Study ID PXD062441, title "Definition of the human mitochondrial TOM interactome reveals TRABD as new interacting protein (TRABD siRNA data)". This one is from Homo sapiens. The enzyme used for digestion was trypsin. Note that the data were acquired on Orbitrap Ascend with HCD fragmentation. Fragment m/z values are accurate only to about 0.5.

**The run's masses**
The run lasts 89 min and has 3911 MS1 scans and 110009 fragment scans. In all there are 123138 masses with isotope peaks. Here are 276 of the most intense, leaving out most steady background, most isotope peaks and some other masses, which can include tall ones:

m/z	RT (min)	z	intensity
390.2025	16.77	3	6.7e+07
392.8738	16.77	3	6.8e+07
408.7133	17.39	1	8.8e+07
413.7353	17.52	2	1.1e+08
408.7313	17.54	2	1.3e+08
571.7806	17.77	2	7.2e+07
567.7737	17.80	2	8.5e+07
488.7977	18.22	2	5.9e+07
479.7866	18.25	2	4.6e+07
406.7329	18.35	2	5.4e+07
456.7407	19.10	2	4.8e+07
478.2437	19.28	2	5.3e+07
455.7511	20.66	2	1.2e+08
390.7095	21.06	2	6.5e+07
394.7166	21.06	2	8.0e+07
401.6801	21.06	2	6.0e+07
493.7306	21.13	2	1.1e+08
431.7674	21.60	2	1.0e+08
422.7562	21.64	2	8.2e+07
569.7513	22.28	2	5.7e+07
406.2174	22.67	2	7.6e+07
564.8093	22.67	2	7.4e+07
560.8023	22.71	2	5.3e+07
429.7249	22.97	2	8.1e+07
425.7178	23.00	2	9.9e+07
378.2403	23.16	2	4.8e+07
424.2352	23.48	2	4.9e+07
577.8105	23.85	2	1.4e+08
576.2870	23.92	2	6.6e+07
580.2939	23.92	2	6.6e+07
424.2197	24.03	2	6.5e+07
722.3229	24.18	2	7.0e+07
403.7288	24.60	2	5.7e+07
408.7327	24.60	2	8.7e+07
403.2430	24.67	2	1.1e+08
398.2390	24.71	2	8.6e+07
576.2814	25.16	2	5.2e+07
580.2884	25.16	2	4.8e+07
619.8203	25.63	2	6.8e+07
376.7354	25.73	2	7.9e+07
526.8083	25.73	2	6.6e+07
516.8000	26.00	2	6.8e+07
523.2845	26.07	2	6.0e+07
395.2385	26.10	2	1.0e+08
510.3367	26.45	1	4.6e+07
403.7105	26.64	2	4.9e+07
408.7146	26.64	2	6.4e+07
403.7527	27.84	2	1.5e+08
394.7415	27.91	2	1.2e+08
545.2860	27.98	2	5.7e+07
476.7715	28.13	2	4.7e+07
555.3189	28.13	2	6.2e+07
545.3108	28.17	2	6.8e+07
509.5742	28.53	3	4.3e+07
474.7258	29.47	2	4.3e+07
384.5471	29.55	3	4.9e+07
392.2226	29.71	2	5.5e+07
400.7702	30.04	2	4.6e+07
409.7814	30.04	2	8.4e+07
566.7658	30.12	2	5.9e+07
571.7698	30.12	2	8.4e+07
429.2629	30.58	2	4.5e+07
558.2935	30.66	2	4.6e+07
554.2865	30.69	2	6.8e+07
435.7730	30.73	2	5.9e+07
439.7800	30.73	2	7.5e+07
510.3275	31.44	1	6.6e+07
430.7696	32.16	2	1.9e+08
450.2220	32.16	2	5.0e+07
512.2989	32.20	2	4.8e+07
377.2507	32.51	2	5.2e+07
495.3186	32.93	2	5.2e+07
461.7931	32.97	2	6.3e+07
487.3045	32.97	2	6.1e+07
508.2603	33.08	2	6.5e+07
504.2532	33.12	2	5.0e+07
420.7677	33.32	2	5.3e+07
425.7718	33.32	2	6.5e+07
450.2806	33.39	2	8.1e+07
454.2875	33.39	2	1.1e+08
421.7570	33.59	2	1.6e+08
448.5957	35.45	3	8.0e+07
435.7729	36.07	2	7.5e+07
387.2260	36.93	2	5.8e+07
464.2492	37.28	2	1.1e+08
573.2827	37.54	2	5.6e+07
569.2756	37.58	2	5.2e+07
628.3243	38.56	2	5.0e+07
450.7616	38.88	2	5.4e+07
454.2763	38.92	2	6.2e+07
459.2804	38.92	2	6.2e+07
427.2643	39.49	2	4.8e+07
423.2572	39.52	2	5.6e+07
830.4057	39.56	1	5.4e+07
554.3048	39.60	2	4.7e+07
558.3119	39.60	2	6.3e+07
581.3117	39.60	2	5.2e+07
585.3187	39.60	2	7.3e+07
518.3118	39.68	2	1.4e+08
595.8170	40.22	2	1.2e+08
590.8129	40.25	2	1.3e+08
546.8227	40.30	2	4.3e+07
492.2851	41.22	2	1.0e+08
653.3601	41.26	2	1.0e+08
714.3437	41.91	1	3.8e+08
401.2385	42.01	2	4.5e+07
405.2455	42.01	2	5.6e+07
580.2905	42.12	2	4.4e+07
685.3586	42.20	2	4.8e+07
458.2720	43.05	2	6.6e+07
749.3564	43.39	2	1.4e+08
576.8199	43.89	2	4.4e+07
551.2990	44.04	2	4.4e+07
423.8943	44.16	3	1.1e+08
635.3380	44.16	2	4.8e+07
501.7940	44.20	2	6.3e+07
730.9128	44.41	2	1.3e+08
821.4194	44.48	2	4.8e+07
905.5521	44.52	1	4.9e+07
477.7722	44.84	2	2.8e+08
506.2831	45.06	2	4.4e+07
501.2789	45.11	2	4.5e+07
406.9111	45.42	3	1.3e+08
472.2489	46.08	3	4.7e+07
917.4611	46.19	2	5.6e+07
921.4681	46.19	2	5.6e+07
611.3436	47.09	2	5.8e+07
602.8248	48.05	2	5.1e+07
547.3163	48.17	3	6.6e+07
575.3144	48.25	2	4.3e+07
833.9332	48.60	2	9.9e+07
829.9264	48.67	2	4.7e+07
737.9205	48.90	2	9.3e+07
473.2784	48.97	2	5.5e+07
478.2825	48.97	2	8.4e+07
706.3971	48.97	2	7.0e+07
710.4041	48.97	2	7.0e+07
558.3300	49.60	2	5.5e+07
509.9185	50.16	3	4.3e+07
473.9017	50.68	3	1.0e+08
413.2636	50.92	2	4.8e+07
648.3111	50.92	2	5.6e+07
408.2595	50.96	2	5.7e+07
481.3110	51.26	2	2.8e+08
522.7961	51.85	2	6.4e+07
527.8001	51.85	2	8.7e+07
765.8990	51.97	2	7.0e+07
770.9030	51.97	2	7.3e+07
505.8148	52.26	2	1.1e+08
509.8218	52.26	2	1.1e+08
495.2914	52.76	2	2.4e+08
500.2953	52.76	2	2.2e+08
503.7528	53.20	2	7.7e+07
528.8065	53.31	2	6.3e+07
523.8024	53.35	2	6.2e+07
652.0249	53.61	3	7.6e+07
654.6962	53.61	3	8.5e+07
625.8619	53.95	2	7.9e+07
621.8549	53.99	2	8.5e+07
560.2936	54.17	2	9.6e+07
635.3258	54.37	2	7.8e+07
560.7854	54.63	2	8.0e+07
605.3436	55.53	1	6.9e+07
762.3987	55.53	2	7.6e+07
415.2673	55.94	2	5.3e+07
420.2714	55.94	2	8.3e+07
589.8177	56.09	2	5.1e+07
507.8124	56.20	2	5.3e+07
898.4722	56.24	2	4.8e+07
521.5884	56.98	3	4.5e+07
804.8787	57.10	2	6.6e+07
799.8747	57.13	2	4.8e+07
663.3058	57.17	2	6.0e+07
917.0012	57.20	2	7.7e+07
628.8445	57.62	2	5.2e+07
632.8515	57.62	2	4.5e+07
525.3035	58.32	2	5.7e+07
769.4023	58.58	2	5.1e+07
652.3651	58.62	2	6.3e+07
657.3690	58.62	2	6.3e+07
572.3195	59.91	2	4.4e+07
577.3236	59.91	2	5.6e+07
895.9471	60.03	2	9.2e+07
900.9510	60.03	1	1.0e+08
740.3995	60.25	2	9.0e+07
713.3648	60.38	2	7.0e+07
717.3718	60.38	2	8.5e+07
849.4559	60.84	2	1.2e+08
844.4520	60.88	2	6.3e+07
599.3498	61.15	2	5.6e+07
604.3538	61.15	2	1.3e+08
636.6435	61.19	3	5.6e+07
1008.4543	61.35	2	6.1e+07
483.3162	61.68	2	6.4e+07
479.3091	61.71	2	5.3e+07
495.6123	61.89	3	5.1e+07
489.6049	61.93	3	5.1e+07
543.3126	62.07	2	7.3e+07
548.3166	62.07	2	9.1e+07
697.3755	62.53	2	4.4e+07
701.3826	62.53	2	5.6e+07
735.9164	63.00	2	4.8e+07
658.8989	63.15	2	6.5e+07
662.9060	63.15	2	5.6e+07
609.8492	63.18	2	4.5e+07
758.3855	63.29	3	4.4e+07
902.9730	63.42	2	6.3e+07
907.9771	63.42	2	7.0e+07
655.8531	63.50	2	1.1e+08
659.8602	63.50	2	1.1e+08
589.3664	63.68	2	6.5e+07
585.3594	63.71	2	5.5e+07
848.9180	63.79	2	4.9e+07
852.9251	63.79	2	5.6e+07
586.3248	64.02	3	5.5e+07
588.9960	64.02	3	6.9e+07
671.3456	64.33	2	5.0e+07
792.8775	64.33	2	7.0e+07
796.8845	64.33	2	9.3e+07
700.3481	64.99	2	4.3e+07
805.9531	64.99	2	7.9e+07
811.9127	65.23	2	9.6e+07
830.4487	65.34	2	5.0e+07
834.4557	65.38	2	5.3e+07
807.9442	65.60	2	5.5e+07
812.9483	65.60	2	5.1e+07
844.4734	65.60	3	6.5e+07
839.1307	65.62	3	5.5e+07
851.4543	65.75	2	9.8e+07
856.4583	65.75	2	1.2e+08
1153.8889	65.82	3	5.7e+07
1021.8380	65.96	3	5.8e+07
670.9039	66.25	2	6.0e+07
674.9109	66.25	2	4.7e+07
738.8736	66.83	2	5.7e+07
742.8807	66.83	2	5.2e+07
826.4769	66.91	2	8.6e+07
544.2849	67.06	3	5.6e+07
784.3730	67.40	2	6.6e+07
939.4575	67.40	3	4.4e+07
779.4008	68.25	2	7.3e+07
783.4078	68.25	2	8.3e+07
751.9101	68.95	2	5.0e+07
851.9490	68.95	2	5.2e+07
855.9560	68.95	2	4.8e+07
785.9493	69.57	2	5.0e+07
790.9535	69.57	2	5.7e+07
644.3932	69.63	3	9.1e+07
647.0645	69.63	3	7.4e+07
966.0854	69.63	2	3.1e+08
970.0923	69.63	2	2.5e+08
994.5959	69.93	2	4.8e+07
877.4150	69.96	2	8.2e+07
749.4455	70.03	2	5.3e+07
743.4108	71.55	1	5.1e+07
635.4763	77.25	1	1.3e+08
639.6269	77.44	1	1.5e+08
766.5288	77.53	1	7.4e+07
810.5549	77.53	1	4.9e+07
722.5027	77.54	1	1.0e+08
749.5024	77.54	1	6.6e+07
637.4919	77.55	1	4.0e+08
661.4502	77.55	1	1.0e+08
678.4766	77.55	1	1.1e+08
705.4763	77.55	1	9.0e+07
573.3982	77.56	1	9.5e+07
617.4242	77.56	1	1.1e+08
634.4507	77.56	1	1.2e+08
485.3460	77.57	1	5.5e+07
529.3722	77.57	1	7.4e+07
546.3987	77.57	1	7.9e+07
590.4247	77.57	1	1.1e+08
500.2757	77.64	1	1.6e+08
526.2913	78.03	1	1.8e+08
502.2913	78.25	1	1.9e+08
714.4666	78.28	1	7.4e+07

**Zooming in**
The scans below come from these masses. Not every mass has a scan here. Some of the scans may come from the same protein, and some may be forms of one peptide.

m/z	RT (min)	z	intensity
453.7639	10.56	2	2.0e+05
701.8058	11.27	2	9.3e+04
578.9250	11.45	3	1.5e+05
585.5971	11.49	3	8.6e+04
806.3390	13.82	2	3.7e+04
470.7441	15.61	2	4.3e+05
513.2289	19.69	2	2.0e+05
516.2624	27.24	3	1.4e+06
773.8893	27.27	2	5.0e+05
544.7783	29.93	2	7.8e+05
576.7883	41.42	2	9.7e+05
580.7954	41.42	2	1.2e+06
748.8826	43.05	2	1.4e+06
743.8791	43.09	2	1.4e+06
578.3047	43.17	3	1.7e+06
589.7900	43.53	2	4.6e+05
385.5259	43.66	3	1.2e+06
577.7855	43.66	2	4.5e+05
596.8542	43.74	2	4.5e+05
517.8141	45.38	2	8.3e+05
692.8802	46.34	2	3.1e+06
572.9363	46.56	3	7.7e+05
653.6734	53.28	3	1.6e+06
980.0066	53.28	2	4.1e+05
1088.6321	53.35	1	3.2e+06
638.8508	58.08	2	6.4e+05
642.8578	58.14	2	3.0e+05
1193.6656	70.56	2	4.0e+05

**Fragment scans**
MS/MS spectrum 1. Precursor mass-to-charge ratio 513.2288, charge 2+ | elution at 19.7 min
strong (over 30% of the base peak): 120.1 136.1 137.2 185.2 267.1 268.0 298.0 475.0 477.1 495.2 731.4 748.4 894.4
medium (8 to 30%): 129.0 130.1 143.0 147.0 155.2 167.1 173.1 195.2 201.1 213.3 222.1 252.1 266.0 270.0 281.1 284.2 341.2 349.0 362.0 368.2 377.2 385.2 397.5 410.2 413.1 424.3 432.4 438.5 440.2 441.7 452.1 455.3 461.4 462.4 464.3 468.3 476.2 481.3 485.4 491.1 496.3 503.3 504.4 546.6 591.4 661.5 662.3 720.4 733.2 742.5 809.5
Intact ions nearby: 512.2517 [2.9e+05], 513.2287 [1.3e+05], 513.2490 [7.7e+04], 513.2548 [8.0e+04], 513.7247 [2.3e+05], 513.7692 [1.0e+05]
Peptide: MYTSC(cam)VEK(+8) - 0.95
Marked peaks:
immonium Y: 136.1
y1: 155.2
a2: 267.1
y2: 284.2
a3: 368.2
precursor-18^2: 504.4
y6: 731.4
y7: 894.4

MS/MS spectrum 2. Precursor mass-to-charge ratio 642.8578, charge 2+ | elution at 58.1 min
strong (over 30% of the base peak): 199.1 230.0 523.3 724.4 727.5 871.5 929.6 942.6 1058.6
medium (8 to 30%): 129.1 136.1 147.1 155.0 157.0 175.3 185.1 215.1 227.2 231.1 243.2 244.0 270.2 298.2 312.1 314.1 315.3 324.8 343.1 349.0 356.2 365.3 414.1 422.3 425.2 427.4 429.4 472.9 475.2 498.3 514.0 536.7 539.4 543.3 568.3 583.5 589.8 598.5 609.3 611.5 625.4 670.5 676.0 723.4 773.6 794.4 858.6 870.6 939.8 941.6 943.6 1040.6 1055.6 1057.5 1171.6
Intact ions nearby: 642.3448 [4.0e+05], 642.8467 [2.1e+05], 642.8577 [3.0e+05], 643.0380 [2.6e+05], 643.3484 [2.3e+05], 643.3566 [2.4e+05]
Peptide: IIEAMGFTGPLK(+8) - 0.99
Marked peaks:
a2: 199.1
b2: 227.2
b3: 356.2
y3: 365.3
y4: 422.3
b4: 427.4
y5: 523.3
y6: 670.5
y7: 727.5
y8: 858.6
y9: 929.6
y10-18: 1040.6
y10: 1058.6
y11: 1171.6

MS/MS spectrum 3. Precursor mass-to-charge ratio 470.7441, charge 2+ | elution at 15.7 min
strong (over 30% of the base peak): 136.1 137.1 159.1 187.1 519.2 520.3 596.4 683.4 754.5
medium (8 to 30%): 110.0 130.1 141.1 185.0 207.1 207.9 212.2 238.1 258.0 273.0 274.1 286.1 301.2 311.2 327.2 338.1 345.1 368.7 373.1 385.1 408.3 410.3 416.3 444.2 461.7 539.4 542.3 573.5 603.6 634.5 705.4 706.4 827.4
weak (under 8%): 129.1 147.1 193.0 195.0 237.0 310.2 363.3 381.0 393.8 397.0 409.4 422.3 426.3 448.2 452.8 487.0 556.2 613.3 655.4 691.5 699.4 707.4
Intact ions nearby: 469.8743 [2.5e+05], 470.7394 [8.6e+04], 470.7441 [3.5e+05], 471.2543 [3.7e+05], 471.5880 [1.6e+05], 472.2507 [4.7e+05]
Peptide: DAASGEVVGK(+8) - 0.99
Marked peaks:
a2: 159.1
b2: 187.1
y2: 212.2
b3: 258.0
y3: 311.2
b4-18: 327.2
b4: 345.1
y4: 410.3
precursor-18^2: 461.7
y5: 539.4
y6: 596.4
b7-17: 613.3
y7: 683.4
y8: 754.5

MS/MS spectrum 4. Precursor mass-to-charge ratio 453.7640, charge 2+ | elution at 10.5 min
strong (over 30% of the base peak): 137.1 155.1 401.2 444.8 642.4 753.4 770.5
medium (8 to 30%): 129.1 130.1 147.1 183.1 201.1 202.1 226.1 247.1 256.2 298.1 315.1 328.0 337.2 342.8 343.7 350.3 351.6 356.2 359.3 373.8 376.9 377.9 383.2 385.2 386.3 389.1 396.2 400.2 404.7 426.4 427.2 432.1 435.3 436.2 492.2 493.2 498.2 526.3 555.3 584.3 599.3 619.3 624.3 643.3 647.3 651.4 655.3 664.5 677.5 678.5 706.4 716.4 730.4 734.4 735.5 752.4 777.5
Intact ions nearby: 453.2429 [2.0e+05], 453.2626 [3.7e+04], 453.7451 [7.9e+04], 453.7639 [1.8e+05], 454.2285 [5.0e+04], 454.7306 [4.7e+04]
Peptide: K(+8)QSEGLTK(+8) - 0.99
Marked peaks:
y1-18: 137.1
y1: 155.1
y2: 256.2
y4: 426.4
precursor-18^2: 444.8
y5: 555.3
y6: 642.4
y6 iso1: 643.3
b6: 651.4
b7-18: 734.4
b7-18 iso1: 735.5
b7: 752.4
y7-17: 753.4
y7: 770.5

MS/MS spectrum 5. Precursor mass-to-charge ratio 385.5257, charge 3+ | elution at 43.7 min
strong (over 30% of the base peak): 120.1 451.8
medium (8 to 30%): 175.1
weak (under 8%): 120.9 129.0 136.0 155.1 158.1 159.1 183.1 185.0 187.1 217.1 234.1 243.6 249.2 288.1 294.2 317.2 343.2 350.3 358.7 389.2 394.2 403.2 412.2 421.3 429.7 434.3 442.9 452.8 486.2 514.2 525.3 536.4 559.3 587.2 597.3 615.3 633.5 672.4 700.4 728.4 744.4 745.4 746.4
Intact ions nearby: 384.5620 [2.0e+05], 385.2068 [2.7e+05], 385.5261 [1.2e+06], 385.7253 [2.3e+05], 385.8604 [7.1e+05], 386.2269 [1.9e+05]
Peptide: THGPFEAVMR(+10) - 0.95
Marked peaks:
immonium F: 120.1
y4: 486.2
y5: 615.3
y6-18: 744.4
y6-18 iso1: 745.4

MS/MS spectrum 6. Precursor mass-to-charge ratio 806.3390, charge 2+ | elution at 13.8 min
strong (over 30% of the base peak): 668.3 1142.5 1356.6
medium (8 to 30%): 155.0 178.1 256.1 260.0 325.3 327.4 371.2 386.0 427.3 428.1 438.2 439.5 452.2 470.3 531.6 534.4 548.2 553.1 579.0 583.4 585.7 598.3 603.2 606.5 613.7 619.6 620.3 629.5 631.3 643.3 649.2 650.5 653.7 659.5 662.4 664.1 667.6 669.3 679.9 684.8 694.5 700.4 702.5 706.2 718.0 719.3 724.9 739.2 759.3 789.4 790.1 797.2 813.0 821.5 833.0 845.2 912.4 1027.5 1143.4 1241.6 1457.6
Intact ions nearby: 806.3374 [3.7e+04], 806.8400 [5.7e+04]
Peptide: R(+10)AAEDDEDDDVDTK(+8) - 0.99
Marked peaks:
y1: 155.0
y2: 256.1
y3: 371.2
b4: 438.2
y4: 470.3
b5: 553.1
b6: 668.3
b6 iso1: 669.3
y6: 700.4
b8: 912.4
b9: 1027.5
b10: 1142.5
b10 iso1: 1143.4
b11: 1241.6
b12: 1356.6
b13: 1457.6

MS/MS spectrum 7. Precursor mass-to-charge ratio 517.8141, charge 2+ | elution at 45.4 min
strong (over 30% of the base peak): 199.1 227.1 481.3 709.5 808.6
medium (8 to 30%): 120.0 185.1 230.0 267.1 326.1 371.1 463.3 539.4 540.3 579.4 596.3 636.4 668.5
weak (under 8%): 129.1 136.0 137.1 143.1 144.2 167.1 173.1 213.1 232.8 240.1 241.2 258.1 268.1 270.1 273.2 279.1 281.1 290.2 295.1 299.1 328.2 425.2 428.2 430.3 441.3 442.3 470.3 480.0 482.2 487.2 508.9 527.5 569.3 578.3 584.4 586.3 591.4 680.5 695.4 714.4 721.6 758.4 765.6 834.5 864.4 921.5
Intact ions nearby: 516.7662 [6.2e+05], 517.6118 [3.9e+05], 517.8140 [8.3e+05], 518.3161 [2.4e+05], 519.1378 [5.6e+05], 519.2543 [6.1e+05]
Peptide: LLVLDPAQR(+10) - 0.99
Marked peaks:
y1-18: 167.1
y1: 185.1
a2: 199.1
b2: 227.1
y4^2: 241.2
b3: 326.1
y4-18: 463.3
y4: 481.3
y4 iso1: 482.2
y5-18: 578.3
y5-17: 579.4
y5: 596.3
y6: 709.5
y7: 808.6
y8: 921.5

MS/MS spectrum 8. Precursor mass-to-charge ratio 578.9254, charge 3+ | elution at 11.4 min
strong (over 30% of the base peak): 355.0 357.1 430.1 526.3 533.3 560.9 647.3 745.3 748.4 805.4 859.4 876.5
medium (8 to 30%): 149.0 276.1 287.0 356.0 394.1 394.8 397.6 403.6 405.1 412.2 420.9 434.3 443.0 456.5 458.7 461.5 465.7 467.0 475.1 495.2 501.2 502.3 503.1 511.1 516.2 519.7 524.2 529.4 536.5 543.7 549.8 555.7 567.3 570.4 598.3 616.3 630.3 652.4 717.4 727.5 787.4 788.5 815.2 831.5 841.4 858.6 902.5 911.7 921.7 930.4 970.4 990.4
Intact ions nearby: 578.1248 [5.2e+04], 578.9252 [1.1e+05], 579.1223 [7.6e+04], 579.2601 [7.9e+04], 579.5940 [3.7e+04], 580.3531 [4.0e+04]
Peptide: EGRGESENAGTNQETR - 0.99
Marked peaks:
y2: 276.1
y3: 405.1
b8^2: 430.1
b9^2: 465.7
y4-17: 516.2
y4: 533.3
b6-18: 598.3
b6: 616.3
y5-17: 630.3
y5: 647.3
a7: 717.4
b7: 745.3
y6: 748.4
y7-18: 787.4
y7: 805.4
b8-18: 841.4
b8: 859.4
y8: 876.5
b9: 930.4
y9: 990.4

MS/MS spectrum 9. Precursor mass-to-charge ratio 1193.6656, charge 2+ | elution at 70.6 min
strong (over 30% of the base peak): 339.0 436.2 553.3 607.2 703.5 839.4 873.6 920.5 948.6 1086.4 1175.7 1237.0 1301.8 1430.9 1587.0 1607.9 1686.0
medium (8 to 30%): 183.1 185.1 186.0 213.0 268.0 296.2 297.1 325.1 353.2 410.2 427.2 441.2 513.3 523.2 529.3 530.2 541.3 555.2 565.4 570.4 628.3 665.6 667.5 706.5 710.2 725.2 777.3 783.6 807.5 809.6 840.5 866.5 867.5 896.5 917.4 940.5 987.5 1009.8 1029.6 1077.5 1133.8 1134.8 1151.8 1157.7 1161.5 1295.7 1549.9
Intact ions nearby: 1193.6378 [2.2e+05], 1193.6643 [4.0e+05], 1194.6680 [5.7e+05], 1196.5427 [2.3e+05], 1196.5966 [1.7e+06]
Peptide: IVSWSQVGVEPSIMGIGPIPAIK(+8) - 0.90
Marked peaks:
a2: 185.1
y4: 436.2
y7: 703.5
b8-18: 839.4
y9: 873.6
y13: 1301.8
y14: 1430.9
y16: 1587.0
y17: 1686.0

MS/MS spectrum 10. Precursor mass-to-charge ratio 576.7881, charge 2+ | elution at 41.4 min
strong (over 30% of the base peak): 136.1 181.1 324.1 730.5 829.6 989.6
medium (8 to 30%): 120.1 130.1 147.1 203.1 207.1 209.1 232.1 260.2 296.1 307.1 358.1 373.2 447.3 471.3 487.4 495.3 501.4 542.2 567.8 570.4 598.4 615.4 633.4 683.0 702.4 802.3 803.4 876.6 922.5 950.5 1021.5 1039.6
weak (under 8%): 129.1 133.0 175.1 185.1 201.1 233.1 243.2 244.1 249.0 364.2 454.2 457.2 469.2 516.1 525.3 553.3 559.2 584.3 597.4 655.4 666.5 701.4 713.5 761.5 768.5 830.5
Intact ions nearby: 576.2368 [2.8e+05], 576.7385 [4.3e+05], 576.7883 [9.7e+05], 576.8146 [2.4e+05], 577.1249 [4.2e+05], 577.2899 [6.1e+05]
Peptide: YC(cam)VDQNLLK - 0.99
Marked peaks:
y1-18: 129.1
y1-17: 130.1
y1: 147.1
y2-17: 243.2
y2: 260.2
a2: 296.1
b2-17: 307.1
b2: 324.1
y3: 373.2
y4: 487.4
y8^2: 495.3
precursor-18^2: 567.8
y5-18: 597.4
y5-17: 598.4
y5: 615.4
y6-17: 713.5
y6: 730.5
y7: 829.6
y7 iso1: 830.5
y8: 989.6

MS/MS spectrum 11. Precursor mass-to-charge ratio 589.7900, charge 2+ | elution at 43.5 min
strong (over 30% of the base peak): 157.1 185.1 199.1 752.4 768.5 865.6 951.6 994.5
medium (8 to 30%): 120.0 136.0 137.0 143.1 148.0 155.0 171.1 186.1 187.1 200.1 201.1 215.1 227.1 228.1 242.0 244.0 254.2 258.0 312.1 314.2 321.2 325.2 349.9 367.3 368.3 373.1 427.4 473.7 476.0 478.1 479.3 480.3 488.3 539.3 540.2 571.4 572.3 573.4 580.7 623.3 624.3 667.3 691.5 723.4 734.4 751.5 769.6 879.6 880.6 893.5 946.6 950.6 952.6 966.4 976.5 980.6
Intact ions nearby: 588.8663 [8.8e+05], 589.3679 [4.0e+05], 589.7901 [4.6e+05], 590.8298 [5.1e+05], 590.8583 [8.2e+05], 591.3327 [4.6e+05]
Peptide: AIEIYTDMGR(+10) - 0.99
Marked peaks:
immonium Y: 136.0
a2: 157.1
y1 or b2: 185.1
y2: 242.0
b3: 314.2
y3: 373.1
b4: 427.4
y4: 488.3
b5-18 or y5-17: 572.3
precursor-18^2: 580.7
b6: 691.5
y6-18: 734.4
y6: 752.4
y7: 865.6
b9-18 or y8-18: 976.5
y8: 994.5

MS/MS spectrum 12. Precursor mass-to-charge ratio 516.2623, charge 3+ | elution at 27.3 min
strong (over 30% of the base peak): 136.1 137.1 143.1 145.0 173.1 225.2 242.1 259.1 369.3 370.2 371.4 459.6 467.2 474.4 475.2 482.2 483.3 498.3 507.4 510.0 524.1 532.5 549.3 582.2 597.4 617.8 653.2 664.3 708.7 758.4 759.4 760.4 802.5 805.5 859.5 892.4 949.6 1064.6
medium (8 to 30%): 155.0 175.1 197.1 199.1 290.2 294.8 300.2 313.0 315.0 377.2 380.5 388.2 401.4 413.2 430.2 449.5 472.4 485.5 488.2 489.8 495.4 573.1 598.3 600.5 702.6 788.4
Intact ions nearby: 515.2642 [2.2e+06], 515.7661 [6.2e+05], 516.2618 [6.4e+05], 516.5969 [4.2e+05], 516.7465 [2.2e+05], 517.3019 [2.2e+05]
Peptide: LQAAVDGPMDK(+8)K(+8)EE - 0.99
Marked peaks:
b2: 242.1
b3: 313.0
y3: 413.2
y8^2: 475.2
b5: 483.3
y4: 549.3
y10^2: 582.2
y11^2: 617.8
y12^2: 653.2
y5: 664.3
y7: 892.4
y8: 949.6
y9: 1064.6

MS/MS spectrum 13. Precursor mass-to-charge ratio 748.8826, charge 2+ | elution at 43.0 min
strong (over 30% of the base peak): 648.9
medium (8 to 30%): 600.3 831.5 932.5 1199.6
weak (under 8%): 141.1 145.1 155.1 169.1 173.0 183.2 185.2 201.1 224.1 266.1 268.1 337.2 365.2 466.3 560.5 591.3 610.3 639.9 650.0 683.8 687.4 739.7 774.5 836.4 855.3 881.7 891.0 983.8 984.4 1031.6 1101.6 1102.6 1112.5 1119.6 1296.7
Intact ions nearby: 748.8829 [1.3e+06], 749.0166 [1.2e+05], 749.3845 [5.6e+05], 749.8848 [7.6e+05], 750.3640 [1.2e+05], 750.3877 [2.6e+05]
Peptide: VTPPAVTGSPEFER(+10) - 0.99
Marked peaks:
b2-18: 183.2
y1: 185.2
y11^2: 600.3
y12-18^2: 639.9
y12^2: 648.9
y5: 687.4
y7: 831.5
y8: 932.5
y9: 1031.6
y10: 1102.6
y11: 1199.6
y12: 1296.7

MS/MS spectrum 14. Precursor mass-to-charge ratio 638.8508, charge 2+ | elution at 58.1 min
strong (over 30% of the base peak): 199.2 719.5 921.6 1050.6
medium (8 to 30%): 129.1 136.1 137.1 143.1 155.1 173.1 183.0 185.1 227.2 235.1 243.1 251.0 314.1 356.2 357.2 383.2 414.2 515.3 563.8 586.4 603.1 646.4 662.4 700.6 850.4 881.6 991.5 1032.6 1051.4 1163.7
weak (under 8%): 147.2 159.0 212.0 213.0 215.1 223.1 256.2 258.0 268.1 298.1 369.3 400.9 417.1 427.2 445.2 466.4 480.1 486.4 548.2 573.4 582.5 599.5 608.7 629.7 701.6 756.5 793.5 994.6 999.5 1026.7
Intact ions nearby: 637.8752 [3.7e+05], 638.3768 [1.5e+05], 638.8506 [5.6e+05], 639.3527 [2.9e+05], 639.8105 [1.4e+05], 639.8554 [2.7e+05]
Against scan 2, this peptide measures about 8.01 Da lighter. Recurring here: that scan's b2, b3 and b4. Moved by the same mass: scan 2's y4 to 414.2, y5 to 515.3, y6 to 662.4, y7 to 719.5, y8 to 850.4.
Peptide: IIEAMGFTGPLK - 0.99
Marked peaks:
y1-18: 129.1
y1: 147.2
a2: 199.2
b2: 227.2
b3: 356.2
y4: 414.2
b4: 427.2
y5: 515.3
y11-18^2: 573.4
y11^2: 582.5
y6: 662.4
y7: 719.5
y8: 850.4
y9: 921.6
b10-18: 999.5
y10-18: 1032.6
y10: 1050.6
y10 iso1: 1051.4
y11: 1163.7

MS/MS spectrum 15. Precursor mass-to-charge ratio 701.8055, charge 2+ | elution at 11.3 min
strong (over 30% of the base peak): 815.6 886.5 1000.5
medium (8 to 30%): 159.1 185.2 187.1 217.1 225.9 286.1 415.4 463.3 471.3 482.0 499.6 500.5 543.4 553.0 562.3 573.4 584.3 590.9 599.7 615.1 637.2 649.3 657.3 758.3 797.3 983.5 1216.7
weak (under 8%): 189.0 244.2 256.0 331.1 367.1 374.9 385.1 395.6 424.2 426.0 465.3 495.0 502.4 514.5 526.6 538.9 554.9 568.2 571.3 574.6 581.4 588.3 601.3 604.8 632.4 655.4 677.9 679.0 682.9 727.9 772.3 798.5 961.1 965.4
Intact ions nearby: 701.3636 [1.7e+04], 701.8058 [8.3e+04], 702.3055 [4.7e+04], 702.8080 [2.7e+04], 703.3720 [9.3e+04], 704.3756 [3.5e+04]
Peptide: GESENAGTNQETR(+10) - 0.99
Marked peaks:
a2: 159.1
y1: 185.2
b2: 187.1
b3-18: 256.0
y2: 286.1
b4-18: 385.1
y3: 415.4
y4: 543.4
b6-17: 571.3
b6: 588.3
y5: 657.3
y6: 758.3
y7-18: 797.3
y7: 815.6
y8: 886.5
y9-17: 983.5
y9: 1000.5
y11: 1216.7

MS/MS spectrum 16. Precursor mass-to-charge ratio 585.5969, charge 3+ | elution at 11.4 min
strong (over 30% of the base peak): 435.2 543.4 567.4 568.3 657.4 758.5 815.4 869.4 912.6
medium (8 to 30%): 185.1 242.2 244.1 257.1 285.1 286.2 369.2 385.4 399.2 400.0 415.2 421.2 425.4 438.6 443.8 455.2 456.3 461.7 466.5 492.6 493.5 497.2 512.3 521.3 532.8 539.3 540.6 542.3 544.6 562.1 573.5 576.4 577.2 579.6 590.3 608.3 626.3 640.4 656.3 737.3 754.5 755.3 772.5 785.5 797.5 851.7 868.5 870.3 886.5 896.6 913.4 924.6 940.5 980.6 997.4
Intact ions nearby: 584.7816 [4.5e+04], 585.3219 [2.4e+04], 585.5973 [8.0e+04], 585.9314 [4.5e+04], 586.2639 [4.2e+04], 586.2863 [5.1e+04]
Compared with scan 15, the neutral mass is about 352.17 Da heavier. The peaks in common include that scan's y1, y2, y3, y4, y5, y6, y7 and y8. Moved by the same mass: scan 15's b2 to 539.3 (b5 here), b6 to 940.5 (b9 here).
Peptide: EGR(+10)GESENAGTNQETR(+10) - 0.99
Marked peaks:
y1: 185.1
y2: 286.2
y3: 415.2
b8^2: 435.2
y8^2: 443.8
b5-18: 521.3
b5: 539.3
y4: 543.4
precursor-18^3: 579.6
b6: 626.3
y5-17: 640.4
y5: 657.4
b7-18: 737.3
b7: 755.3
y6: 758.5
y7: 815.4
b8: 869.4
b8 iso1: 870.3
y8: 886.5
b9: 940.5
b10: 997.4

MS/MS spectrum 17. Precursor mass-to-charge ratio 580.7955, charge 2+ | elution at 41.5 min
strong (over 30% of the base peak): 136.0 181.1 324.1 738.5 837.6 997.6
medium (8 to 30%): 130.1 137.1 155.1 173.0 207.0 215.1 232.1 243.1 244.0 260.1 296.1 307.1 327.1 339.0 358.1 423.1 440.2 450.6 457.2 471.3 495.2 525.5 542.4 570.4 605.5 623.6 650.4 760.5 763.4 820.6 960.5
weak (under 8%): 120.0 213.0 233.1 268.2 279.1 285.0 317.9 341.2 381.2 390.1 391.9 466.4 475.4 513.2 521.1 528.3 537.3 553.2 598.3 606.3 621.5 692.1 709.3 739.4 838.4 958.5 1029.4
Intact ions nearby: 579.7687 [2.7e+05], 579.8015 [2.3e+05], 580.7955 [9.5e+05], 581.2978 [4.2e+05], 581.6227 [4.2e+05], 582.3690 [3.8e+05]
Against scan 10, this peptide measures about 8.01 Da heavier. Shared peaks include that scan's b2. Moved by the same mass: that scan's y1 to 155.1, y2 to 268.2, y3 to 381.2, y4 to 495.2, y5 to 623.6.
Peptide: YC(cam)VDQNLLK(+8) - 0.99
Marked peaks:
y1: 155.1
y2: 268.2
a2: 296.1
b2-17: 307.1
b2: 324.1
y3: 381.2
b3: 423.1
y4: 495.2
y5: 623.6
y6: 738.5
y6 iso1: 739.4
b6-17: 763.4
y7-17: 820.6
y7: 837.6
y7 iso1: 838.4
y8: 997.6

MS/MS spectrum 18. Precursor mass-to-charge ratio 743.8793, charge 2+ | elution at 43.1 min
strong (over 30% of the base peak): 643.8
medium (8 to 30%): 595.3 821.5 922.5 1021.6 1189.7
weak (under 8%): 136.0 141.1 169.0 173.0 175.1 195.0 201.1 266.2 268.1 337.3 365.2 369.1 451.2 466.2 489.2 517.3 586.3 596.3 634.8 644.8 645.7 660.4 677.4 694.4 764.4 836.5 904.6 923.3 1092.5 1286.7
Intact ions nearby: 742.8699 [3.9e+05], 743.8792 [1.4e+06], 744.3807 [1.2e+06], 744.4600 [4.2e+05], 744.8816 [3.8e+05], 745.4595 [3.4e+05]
Compared with scan 13, this peptide measures about 10.01 Da lighter. Shifted by that mass: scan 13's y5 to 677.4, y7 to 821.5, y8 to 922.5, y9 to 1021.6, y10 to 1092.5.
Peptide: VTPPAVTGSPEFER - 0.99
Marked peaks:
y3: 451.2
b5: 466.2
y11^2: 595.3
y12^2: 643.8
y5: 677.4
y6: 764.4
y7: 821.5
y8: 922.5
y9: 1021.6
y10: 1092.5
y11: 1189.7
y12: 1286.7

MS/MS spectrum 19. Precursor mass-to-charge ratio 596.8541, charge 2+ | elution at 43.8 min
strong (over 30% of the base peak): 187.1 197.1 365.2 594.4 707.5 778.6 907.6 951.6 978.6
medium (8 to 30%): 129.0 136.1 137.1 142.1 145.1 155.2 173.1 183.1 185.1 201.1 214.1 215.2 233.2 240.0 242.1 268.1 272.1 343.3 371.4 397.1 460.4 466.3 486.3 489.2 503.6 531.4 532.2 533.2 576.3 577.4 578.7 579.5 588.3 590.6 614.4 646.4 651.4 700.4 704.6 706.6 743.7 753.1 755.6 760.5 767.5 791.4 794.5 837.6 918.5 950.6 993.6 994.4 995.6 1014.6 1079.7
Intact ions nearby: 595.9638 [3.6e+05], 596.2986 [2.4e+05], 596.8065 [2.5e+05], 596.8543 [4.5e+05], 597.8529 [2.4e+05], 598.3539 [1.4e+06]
Peptide: LTAEAIQTPLK(+8) - 0.99
Marked peaks:
y1: 155.2
a2: 187.1
b2: 215.2
b3-18 or y2: 268.1
y3: 365.2
y4: 466.3
b5: 486.3
y5: 594.4
y6: 707.5
y7-18: 760.5
y7: 778.6
y8: 907.6
y9: 978.6
y10: 1079.7

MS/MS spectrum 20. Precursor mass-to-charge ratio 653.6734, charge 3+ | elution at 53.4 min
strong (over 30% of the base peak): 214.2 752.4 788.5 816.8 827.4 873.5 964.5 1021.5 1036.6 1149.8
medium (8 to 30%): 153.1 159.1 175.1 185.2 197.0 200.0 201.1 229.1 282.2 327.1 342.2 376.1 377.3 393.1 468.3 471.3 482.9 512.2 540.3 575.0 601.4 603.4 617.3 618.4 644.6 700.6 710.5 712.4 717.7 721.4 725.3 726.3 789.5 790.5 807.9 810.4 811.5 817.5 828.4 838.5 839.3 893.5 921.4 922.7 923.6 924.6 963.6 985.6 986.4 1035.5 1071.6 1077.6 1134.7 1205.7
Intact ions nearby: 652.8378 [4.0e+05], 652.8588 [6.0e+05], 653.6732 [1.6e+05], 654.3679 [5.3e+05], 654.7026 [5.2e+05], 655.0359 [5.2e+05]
Peptide: VNIEGGAIALGHPLGASGC(cam)R(+10) - 0.99
Marked peaks:
y1: 185.2
b2: 214.2
b3 or y2-18: 327.1
y12^2: 603.4
y6: 617.3
b15^2: 700.6
y7-18: 712.4
y16^2: 752.4
b18^2 or y17-18^2: 807.9
y8-17: 810.4
y17^2: 816.8
y8: 827.4
y8 iso1: 828.4
y18^2: 873.5
y9: 964.5
y10: 1021.5
y11: 1134.7
y12: 1205.7

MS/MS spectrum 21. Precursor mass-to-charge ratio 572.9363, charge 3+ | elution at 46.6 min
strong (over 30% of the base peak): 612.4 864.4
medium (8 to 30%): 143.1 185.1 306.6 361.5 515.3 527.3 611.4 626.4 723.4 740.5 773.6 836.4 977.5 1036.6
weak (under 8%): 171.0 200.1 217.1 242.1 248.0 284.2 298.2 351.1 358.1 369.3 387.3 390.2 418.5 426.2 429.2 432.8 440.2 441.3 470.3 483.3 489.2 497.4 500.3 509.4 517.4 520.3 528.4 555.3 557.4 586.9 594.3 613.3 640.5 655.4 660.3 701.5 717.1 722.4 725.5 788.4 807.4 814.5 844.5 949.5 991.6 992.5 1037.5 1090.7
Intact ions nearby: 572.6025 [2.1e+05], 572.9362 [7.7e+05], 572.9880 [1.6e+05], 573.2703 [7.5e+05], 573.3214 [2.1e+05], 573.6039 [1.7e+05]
Peptide: YGHAAC(cam)FGLQPGC(cam)LR(+10) - 0.99
Marked peaks:
y1: 185.1
y2: 298.2
y5^2: 306.6
b3: 358.1
b4: 429.2
b8^2: 432.8
b9^2: 489.2
b5: 500.3
y4: 515.3
y5-18: 594.3
y5: 612.4
y5 iso1: 613.3
b6: 660.3
y6-18: 722.4
y6-17: 723.4
y6: 740.5
b7: 807.4
a8 or y7-17: 836.4
b8: 864.4
b9: 977.5

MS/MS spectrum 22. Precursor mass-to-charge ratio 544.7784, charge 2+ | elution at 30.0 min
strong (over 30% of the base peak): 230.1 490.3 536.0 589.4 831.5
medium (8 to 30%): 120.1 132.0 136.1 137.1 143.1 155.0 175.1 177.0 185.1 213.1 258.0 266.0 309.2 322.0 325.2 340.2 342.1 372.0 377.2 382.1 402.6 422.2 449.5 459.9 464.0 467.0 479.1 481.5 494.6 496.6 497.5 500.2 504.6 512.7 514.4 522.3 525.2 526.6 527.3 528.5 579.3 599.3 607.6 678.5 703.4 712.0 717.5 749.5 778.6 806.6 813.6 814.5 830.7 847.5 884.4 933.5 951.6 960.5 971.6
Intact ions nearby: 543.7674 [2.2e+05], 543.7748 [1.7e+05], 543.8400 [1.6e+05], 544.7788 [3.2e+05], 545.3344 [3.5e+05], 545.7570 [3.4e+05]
Peptide: (cam)-AENQVLAMR - 0.90
Marked peaks:
y1: 175.1
a2: 230.1
b2: 258.0
y3: 377.2
y4: 490.3
b4: 500.2
precursor-18^2: 536.0
y5: 589.4
b5: 599.3
y6: 717.5
y7-17: 814.5
y7: 831.5
y8: 960.5

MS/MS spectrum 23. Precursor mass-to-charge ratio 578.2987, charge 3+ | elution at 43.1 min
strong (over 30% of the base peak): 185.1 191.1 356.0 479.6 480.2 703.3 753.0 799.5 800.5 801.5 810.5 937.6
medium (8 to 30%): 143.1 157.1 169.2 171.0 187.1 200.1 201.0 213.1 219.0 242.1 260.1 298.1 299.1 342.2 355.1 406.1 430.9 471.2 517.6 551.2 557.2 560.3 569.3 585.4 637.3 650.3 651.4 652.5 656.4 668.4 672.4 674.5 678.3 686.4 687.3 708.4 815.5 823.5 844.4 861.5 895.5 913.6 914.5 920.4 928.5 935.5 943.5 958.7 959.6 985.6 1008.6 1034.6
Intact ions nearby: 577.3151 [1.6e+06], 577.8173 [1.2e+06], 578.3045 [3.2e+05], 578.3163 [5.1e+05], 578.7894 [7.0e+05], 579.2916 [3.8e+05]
Peptide: LDVGNAEVK(+8)LEEENR(+10) - 0.99
Marked peaks:
y1: 185.1
y4: 557.2
y5-18: 668.4
y5: 686.4
y5 iso1: 687.3
y12^2: 703.3
y13^2: 753.0
y6: 799.5
y14^2: 810.5
y7: 935.5
y8: 1034.6

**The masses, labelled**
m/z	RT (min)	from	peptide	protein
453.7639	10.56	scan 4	K(+8)QSEGLTK(+8)	BCAP31
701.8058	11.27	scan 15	GESENAGTNQETR(+10)	SRSF4
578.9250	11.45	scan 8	EGRGESENAGTNQETR	SRSF4
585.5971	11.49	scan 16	EGR(+10)GESENAGTNQETR(+10)	SRSF4
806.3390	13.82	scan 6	R(+10)AAEDDEDDDVDTK(+8)	PTMA
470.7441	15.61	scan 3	DAASGEVVGK(+8)	THOP1
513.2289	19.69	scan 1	MYTSC(cam)VEK(+8)	UQCC1
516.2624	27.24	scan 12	LQAAVDGPMDK(+8)K(+8)EE	BCAP31
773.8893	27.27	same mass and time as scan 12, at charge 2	LQAAVDGPMDK(+8)K(+8)EE	BCAP31
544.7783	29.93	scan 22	(cam)-AENQVLAMR	BCAP31
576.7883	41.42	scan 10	YC(cam)VDQNLLK	THOP1
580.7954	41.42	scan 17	YC(cam)VDQNLLK(+8)	THOP1
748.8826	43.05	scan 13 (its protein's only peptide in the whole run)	VTPPAVTGSPEFER(+10)	MGST2 (rests on one peptide)
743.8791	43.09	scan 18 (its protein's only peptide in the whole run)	VTPPAVTGSPEFER	MGST2 (rests on one peptide)
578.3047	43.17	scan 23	LDVGNAEVK(+8)LEEENR(+10)	BCAP31
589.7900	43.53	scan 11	AIEIYTDMGR(+10)	NAPA
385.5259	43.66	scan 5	THGPFEAVMR(+10)	RNF213
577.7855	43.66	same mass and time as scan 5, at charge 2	THGPFEAVMR(+10)	RNF213
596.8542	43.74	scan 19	LTAEAIQTPLK(+8)	CDCA8
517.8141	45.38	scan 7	LLVLDPAQR(+10)	CDK9
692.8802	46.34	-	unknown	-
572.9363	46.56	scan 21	YGHAAC(cam)FGLQPGC(cam)LR(+10)	THOP1
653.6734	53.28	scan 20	VNIEGGAIALGHPLGASGC(cam)R(+10)	ACAT2
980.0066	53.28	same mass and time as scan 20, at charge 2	VNIEGGAIALGHPLGASGC(cam)R(+10)	ACAT2
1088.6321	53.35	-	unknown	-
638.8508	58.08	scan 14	IIEAMGFTGPLK	UQCC1
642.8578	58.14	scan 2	IIEAMGFTGPLK(+8)	UQCC1
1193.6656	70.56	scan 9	IVSWSQVGVEPSIMGIGPIPAIK(+8)	ACAT2

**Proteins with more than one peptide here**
- Scans 1, 2 and 14: 2 peptides of Ubiquinol-cytochrome c reductase complex assembly factor 1 (UQCC1, Q9NVA1). These scans cover residues 96-107 and 120-127 of its 299 residues.
- Scans 3, 10, 17 and 21: 3 peptides of Thimet oligopeptidase (THOP1, P52888). These scans cover residues 349-357, 401-410 and 422-436 of its 689 residues.
- Scans 4, 12, 22 and 23: 4 peptides of B-cell receptor-associated protein 31 (BCAP31, P51572). These scans cover residues 168-182, 205-221 and 233-246 of its 246 residues.
- Scans 8, 15 and 16: 2 peptides of Serine/arginine-rich splicing factor 4 (SRSF4, Q08170). These scans cover residues 426-441 of its 494 residues.
- Scans 9 and 20: 2 peptides of Acetyl-CoA acetyltransferase, cytosolic (ACAT2, Q9BWD1). These scans cover residues 280-302 and 342-361 of its 397 residues.